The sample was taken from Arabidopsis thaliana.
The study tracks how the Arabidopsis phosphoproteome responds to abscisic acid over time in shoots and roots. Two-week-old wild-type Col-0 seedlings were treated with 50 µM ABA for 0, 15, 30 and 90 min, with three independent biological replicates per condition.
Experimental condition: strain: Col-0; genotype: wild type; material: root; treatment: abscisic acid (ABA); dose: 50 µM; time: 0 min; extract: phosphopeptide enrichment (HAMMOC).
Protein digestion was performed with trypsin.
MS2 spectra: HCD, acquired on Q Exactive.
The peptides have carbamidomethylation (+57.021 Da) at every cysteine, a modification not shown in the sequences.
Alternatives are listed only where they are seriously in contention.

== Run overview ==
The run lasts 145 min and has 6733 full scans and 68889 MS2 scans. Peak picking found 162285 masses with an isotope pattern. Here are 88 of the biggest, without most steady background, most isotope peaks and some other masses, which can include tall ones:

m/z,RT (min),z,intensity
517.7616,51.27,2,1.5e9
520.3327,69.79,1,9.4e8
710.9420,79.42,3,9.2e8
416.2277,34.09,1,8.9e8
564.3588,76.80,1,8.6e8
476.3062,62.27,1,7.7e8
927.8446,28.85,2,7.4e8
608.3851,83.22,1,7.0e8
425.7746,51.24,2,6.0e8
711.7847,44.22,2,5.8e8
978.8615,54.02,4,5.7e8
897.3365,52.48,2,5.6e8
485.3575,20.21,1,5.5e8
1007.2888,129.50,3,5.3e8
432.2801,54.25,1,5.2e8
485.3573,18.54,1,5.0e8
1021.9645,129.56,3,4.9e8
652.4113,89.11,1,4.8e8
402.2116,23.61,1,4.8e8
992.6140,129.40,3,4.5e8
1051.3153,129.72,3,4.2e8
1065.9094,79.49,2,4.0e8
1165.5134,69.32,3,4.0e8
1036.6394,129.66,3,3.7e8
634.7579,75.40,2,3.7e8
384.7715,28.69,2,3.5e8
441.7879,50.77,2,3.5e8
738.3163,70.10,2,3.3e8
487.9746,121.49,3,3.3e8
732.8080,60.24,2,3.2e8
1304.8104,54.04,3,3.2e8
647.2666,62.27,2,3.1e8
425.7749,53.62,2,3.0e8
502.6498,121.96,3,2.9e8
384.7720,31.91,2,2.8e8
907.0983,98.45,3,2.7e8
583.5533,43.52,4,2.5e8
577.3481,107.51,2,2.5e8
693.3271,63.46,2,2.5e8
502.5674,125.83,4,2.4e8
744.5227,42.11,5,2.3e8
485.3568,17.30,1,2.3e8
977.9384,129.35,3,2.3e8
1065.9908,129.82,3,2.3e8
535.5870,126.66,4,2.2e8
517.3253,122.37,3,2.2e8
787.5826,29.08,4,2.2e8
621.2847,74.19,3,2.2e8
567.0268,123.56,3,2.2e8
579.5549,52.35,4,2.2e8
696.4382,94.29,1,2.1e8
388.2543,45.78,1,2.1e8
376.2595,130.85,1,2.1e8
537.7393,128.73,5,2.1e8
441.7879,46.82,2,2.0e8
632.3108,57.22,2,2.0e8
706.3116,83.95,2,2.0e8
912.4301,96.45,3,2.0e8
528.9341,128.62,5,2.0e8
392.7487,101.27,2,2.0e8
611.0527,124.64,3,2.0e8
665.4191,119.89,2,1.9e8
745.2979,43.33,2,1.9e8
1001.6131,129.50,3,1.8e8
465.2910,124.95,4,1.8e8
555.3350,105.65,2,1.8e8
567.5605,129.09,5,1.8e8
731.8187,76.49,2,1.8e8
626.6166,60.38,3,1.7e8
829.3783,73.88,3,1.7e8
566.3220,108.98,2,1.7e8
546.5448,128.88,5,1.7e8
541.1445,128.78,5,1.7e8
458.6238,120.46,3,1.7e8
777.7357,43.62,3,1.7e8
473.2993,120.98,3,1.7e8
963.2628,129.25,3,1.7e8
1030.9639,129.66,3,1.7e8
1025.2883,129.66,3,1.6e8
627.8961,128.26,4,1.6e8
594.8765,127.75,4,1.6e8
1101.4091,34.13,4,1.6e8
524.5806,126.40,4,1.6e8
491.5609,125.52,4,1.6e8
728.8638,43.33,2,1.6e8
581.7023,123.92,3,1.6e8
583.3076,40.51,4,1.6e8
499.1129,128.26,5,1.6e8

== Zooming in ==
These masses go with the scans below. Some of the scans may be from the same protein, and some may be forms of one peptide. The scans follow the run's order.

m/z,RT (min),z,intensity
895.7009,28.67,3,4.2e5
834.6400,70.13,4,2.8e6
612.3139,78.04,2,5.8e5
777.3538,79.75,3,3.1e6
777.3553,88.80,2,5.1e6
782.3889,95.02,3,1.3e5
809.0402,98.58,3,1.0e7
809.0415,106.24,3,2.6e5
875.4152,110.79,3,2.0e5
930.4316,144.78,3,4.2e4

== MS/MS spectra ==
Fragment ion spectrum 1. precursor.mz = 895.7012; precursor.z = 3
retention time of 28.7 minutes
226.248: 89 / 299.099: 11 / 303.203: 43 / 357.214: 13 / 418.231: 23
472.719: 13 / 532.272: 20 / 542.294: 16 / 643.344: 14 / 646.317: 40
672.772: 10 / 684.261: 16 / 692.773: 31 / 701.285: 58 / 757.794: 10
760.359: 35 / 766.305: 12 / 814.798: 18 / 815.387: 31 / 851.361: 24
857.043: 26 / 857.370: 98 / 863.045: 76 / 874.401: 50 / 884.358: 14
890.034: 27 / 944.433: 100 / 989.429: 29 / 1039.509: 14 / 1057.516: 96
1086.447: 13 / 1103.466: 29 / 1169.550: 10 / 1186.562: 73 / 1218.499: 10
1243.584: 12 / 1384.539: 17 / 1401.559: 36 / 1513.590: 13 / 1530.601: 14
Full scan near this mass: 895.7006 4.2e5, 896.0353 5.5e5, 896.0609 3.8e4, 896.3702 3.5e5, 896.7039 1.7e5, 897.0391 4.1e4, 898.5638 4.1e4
Top hit: KVEGQTGDEIEGS[Phospho]GDNDNNNNDGVK - 0.99
Fragment ions: 303.20 (y3), 418.23 (y4), 532.27 (y5), 646.32 (y6), 760.36 (y7), 874.40 (y8), 989.43 (y9), 1103.47 (y10), 1218.50 (y11), 814.80 (y15++), 357.21 (b3), 542.29 (b5), 643.34 (b6), 815.39 (b8), 944.43 (b9), 472.72 (b9++), 1057.52 (b10), 1186.56 (b11), 1243.58 (b12), 857.37 (y8-NH3), 1086.45 (y10-NH3), 672.77 (y13-H3PO4++), 1401.56 (y14-H3PO4), 701.29 (y14-H3PO4++), 1530.60 (y15-H3PO4), 1039.51 (b10-H2O), 863.05 (precursor-H3PO4+++), 890.03 (precursor-NH3+++)

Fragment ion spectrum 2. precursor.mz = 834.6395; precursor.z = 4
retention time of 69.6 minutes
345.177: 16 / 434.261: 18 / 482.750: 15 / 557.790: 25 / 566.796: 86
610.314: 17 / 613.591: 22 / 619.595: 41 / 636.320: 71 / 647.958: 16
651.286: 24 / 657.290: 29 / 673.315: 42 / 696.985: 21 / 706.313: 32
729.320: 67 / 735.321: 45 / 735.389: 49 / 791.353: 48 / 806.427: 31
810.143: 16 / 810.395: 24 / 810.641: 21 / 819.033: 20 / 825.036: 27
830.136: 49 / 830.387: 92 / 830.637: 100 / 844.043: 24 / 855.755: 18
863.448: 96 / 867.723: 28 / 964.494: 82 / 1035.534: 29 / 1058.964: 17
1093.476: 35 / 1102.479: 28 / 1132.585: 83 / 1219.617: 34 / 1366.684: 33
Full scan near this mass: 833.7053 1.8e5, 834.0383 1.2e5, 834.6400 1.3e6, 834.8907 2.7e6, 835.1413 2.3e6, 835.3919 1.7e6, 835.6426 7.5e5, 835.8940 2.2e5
Top hit: KTDGSTT[Phospho]PAYAHGQHHSIFSPATGAVSDSSLK - 0.40; alternatively KTDGS[Phospho]TTPAYAHGQHHSIFSPATGAVSDSSLK - 0.25; alternatively KTDGST[Phospho]TPAYAHGQHHSIFSPATGAVSDSSLK - 0.10; alternatively something else - 0.25
Too few site-determining ions to place the modification firmly.
Fragment ions under the best match: 434.26 (y4), 636.32 (y6), 735.39 (y7), 806.43 (y8), 863.45 (y9), 964.49 (y10), 482.75 (y10++), 1035.53 (y11), 1132.59 (y12), 566.80 (y12++), 1219.62 (y13), 610.31 (y13++), 1366.68 (y14), 855.76 (y25+++), 345.18 (b3), 619.60 (b17+++), 657.29 (b18+++), 1058.96 (b19++), 706.31 (b19+++), 1102.48 (b20++), 735.32 (b20+++), 791.35 (b22+++), 825.04 (b23+++), 844.04 (b24+++), 867.72 (b25+++), 557.79 (y12-H2O++), 673.32 (b7-H3PO4), 1093.48 (b20-H2O++), 810.14 (precursor-H3PO4++++), 830.14 (precursor-H2O++++), 830.39 (precursor-NH3++++), 810.40 (precursor-H3PO4++++ isotope), 810.64 (precursor-H3PO4++++ 2nd isotope), 830.64 (precursor-NH3++++ isotope)

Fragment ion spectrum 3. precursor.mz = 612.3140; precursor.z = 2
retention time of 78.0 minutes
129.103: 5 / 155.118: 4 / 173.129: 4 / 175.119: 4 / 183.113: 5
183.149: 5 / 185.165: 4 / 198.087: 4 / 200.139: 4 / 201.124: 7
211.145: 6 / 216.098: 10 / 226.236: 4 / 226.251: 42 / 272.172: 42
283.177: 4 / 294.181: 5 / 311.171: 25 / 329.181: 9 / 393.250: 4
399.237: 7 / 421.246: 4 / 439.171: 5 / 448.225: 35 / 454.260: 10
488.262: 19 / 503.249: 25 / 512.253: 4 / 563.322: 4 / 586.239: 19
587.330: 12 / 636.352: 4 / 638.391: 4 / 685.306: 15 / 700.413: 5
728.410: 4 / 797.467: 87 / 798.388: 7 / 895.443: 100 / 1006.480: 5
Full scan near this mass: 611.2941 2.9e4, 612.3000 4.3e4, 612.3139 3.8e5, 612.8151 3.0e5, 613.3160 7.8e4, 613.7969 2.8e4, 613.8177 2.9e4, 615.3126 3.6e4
Top hit: LSQPLVFS[Phospho]PR - 0.99
Fragment ions: 175.12 (y1), 272.17 (y2), 439.17 (y3), 586.24 (y4), 685.31 (y5), 798.39 (y6), 895.44 (y7), 448.23 (y7++), 512.25 (y8++), 201.12 (b2), 329.18 (b3), 638.39 (b6), 488.26 (y4-H3PO4), 587.33 (y5-H3PO4), 700.41 (y6-H3PO4), 797.47 (y7-H3PO4), 399.24 (y7-H3PO4++), 1006.48 (y8-NH3), 503.25 (y8-H2O++), 183.11 (b2-H2O), 311.17 (b3-H2O), 173.13 (a2), 563.32 (precursor-H3PO4++), 183.15 (internal-PL-CO), 198.09 (internal-SQ-H2O), 211.15 (internal-PL), 216.10 (internal-SQ)

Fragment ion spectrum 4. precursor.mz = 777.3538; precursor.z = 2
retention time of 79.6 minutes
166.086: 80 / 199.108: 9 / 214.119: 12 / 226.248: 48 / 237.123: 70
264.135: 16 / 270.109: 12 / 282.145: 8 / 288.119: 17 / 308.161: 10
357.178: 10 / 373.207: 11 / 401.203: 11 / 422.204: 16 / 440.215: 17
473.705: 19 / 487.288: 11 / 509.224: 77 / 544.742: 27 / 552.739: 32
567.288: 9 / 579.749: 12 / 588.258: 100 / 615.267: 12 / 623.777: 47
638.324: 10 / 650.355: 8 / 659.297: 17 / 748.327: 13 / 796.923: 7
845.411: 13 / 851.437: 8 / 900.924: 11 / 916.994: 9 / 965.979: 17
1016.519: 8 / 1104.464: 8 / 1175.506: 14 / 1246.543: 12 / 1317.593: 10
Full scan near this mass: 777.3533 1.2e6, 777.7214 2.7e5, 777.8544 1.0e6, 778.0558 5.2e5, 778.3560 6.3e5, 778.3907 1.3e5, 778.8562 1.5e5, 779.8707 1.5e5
Top hit: SAPTT[Phospho]PINQNAAAAF - 0.90; alternatively S[Phospho]APTTPINQNAAAAF - 0.05
Too few site-determining ions to place the modification firmly.
Fragment ions under the best match: 166.09 (y1), 237.12 (y2), 308.16 (y3), 1016.52 (y10), 357.18 (b4), 748.33 (b7), 1104.46 (b10), 1175.51 (b11), 1246.54 (b12), 1317.59 (b13), 440.22 (b5-H3PO4), 650.36 (b7-H3PO4), 214.12 (internal-AAA), 567.29 (internal-PINQN), 638.32 (internal-PINQNA)

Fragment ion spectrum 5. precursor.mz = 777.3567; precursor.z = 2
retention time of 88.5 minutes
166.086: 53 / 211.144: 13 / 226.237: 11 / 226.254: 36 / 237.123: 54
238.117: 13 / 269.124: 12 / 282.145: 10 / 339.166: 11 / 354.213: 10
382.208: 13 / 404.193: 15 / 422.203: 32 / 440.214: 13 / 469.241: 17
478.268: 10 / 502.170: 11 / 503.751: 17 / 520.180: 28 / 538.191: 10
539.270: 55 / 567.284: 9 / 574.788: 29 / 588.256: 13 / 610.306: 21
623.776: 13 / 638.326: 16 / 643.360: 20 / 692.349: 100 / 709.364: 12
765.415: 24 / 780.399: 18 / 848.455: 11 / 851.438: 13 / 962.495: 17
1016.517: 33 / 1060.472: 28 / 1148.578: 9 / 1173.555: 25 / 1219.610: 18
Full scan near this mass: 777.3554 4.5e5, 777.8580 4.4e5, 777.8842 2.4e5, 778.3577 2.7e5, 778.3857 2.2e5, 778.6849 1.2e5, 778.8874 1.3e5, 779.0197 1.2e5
Same precursor as scan 4, but 9 min later. A modification may sit on another residue here, which would move the fragments between the two sites. Shared peaks include that scan's y1, y2 and y10.
Top hit: S[Phospho]APTTPINQNAAAAF - 0.95
Fragment ions: 166.09 (y1), 237.12 (y2), 1016.52 (y10), 538.19 (b5), 238.12 (b3-H3PO4), 339.17 (b4-H3PO4), 440.21 (b5-H3PO4), 520.18 (b5-H2O), 1148.58 (b12-H3PO4), 1219.61 (b13-H3PO4), 638.33 (internal-PINQNA)

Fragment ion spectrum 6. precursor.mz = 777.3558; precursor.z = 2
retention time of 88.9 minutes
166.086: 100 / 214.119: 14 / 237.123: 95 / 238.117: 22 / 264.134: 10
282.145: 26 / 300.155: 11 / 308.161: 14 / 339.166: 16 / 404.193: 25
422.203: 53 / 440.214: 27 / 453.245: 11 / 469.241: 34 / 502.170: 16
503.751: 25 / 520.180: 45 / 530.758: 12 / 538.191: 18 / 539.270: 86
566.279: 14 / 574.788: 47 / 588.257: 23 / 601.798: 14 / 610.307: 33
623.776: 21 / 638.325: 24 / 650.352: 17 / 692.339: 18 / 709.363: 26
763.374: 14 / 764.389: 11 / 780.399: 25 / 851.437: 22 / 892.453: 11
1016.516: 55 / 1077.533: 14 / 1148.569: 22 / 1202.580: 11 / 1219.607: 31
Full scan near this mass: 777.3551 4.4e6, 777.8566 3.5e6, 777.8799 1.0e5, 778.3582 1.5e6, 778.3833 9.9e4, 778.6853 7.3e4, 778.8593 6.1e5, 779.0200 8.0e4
The same precursor as scan 5 and at about the same time. Recurring here: scan 5's b5, y1, y2 and y10.
Top hit: S[Phospho]APTTPINQNAAAAF - 0.98
Fragment ions: 166.09 (y1), 237.12 (y2), 308.16 (y3), 692.34 (y7), 1016.52 (y10), 538.19 (b5), 238.12 (b3-H3PO4), 339.17 (b4-H3PO4), 440.21 (b5-H3PO4), 520.18 (b5-H2O), 650.35 (b7-H3PO4), 764.39 (b8-H3PO4), 892.45 (b9-H3PO4), 1077.53 (b11-H3PO4), 1148.57 (b12-H3PO4), 1219.61 (b13-H3PO4), 214.12 (internal-AAA), 282.15 (internal-PTT-H2O), 300.16 (internal-PTT), 453.25 (internal-PINQ), 638.33 (internal-PINQNA)

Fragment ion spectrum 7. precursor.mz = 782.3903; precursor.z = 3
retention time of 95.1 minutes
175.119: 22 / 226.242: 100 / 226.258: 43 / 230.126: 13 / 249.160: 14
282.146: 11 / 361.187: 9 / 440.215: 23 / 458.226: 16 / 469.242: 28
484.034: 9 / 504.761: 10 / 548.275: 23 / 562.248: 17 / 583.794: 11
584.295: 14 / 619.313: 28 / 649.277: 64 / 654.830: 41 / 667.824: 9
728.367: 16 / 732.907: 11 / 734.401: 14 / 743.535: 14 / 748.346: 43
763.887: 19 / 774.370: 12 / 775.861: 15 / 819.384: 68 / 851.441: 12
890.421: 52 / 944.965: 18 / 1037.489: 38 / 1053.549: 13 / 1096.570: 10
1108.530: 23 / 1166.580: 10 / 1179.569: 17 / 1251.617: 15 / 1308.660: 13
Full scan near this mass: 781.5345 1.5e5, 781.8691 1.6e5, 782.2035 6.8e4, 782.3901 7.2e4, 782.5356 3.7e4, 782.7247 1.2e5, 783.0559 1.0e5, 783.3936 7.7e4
Top hit: SAPTTPINQNAAAAFAAVSEEER - 0.90
Fragment ions: 175.12 (y1), 562.25 (y4), 649.28 (y5), 748.35 (y6), 819.38 (y7), 890.42 (y8), 1037.49 (y9), 1108.53 (y10), 1179.57 (y11), 458.23 (b5), 1166.58 (b12), 1308.66 (b14), 440.22 (b5-H2O), 361.19 (internal-AAAF)

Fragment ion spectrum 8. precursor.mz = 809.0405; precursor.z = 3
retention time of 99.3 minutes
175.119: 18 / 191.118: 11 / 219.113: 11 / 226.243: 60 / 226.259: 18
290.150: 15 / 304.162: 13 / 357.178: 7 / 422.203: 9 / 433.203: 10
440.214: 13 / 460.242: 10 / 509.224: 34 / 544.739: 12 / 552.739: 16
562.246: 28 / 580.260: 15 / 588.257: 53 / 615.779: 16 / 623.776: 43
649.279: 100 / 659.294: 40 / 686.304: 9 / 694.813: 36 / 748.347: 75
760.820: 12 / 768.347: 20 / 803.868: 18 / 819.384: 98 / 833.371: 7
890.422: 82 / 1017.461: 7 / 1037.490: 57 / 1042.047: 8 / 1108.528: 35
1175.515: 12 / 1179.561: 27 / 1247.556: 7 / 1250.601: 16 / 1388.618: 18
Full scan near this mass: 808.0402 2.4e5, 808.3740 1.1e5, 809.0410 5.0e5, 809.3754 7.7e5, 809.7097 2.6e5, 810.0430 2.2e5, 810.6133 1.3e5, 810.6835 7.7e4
Compared with scan 7, this peptide measures about 79.95 Da heavier. Recurring here: that scan's y4, y5, y6, y7, y8, y9, y10 and y11. Shifted by that mass: that scan's b14 to 1388.62.
Top hit: SAPTT[Phospho]PINQNAAAAFAAVSEEER - 0.80; alternatively S[Phospho]APTTPINQNAAAAFAAVSEEER - 0.15
Too few site-determining ions to place the modification firmly.
Fragment ions under the best match: 175.12 (y1), 304.16 (y2), 433.20 (y3), 562.25 (y4), 649.28 (y5), 748.35 (y6), 819.38 (y7), 890.42 (y8), 1037.49 (y9), 1108.53 (y10), 1179.56 (y11), 1250.60 (y12), 357.18 (b4), 1175.52 (b11), 1388.62 (b14), 440.21 (b5-H3PO4), 191.12 (internal-AF-CO), 219.11 (internal-AF), 290.15 (internal-AAF)

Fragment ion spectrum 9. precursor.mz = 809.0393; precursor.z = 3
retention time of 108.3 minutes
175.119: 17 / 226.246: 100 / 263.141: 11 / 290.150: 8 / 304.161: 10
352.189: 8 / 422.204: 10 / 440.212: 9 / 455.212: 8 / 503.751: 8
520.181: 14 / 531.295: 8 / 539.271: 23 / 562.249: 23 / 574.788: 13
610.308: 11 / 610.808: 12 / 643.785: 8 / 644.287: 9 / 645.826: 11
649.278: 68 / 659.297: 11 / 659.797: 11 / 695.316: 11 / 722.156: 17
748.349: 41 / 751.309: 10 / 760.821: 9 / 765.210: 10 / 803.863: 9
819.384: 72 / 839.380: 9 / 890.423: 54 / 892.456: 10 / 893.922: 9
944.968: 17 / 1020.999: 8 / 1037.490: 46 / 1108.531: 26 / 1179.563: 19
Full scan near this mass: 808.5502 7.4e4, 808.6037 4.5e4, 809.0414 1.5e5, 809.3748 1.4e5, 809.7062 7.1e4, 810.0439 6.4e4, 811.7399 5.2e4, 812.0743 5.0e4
Top hit: S[Phospho]APTTPINQNAAAAFAAVSEEER - 0.45; alternatively SAPTT[Phospho]PINQNAAAAFAAVSEEER - 0.40; alternatively SAPT[Phospho]TPINQNAAAAFAAVSEEER - 0.10
Too few site-determining ions to place the modification firmly.
Fragment ions under the best match: 175.12 (y1), 304.16 (y2), 562.25 (y4), 649.28 (y5), 748.35 (y6), 819.38 (y7), 890.42 (y8), 1037.49 (y9), 1108.53 (y10), 1179.56 (y11), 440.21 (b5-H3PO4), 520.18 (b5-H2O), 892.46 (b9-H3PO4), 290.15 (internal-AAF)

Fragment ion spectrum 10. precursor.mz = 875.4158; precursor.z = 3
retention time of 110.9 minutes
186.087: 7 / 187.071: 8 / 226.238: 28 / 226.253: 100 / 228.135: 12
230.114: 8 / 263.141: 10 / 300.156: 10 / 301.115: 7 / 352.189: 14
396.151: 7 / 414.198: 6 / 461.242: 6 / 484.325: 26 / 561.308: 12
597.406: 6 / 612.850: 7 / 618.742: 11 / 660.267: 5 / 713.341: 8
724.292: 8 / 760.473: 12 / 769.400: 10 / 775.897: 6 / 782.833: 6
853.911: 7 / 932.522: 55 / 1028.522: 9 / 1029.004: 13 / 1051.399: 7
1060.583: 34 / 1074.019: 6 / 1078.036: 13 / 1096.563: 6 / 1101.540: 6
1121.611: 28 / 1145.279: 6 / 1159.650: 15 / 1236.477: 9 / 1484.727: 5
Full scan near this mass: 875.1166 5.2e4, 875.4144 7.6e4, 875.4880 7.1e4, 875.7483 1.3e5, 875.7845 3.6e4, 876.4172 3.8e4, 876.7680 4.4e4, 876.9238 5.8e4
Top hit: AGDST[Phospho]PEELANATQVQGDYLPIVR - 0.60; alternatively AGDS[Phospho]TPEELANATQVQGDYLPIVR - 0.30
Too few site-determining ions to place the modification firmly.
Fragment ions under the best match: 484.33 (y4), 597.41 (y5), 760.47 (y6), 932.52 (y8), 1060.58 (y9), 1159.65 (y10), 1051.40 (b10), 1236.48 (b12), 301.12 (internal-QGD)

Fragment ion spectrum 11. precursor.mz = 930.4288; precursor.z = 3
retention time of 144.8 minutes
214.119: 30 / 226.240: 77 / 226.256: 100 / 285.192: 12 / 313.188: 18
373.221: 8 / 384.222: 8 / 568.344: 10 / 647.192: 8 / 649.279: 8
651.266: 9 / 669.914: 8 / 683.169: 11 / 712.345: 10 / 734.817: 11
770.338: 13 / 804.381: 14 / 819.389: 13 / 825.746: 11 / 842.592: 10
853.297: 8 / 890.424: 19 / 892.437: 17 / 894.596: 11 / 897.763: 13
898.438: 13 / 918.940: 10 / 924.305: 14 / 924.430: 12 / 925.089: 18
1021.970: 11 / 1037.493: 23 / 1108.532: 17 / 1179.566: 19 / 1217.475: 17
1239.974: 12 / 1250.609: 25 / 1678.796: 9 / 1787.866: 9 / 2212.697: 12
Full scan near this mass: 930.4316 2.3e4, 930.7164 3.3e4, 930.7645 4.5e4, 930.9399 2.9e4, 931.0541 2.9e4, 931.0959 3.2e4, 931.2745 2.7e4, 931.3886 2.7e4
Compared with scan 7, this peptide measures about 444.12 Da heavier. The peaks in common include that scan's y5, y7, y8, y9, y10 and y11.
Top hit: KRS[Phospho]APTT[Phospho]PINQNAAAAFAAVSEEER - 0.50; alternatively KRSAPT[Phospho]T[Phospho]PINQNAAAAFAAVSEEER - 0.25; alternatively KRS[Phospho]APT[Phospho]TPINQNAAAAFAAVSEEER - 0.10
Too few site-determining ions to place the modification firmly.
Fragment ions under the best match: 649.28 (y5), 819.39 (y7), 890.42 (y8), 1037.49 (y9), 1108.53 (y10), 1179.57 (y11), 1250.61 (y12), 734.82 (b12++), 770.34 (b13++), 804.38 (b7-H3PO4), 897.76 (precursor-H3PO4+++), 924.43 (precursor-H2O+++), 214.12 (internal-AAA)

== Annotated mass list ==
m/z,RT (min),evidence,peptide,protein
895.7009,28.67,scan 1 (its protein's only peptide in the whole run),KVEGQTGDEIEGS[Phospho]GDNDNNNNDGVK,KAT8 regulatory NSL complex subunit 2 (A0A384KCR8) (rests on one peptide)
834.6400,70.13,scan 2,KTDGSTT[Phospho]PAYAHGQHHSIFSPATGAVSDSSLK (only a guess),"PCK1, if the peptide is right"
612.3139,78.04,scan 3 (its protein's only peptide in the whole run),LSQPLVFS[Phospho]PR,Calcium-dependent lipid-binding (CaLB domain) family protein (O23425) (rests on one peptide)
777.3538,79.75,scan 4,SAPTT[Phospho]PINQNAAAAF (site uncertain),PCK1
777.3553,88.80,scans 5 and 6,S[Phospho]APTTPINQNAAAAF,PCK1
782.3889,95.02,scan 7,SAPTTPINQNAAAAFAAVSEEER,PCK1
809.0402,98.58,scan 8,SAPTT[Phospho]PINQNAAAAFAAVSEEER (site uncertain),PCK1
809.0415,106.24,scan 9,S[Phospho]APTTPINQNAAAAFAAVSEEER (site uncertain),PCK1
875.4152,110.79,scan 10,AGDST[Phospho]PEELANATQVQGDYLPIVR (site uncertain),RPL13B
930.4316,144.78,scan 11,KRS[Phospho]APTT[Phospho]PINQNAAAAFAAVSEEER (site uncertain),PCK1

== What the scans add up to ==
- Scans 4, 5, 6, 7, 8, 9 and 11: 3 peptides of Phosphoenolpyruvate carboxykinase (ATP) 1 (PCK1, Q9T074). These scans cover residues 60-84 of its 671 residues. Scan 2 may belong here too.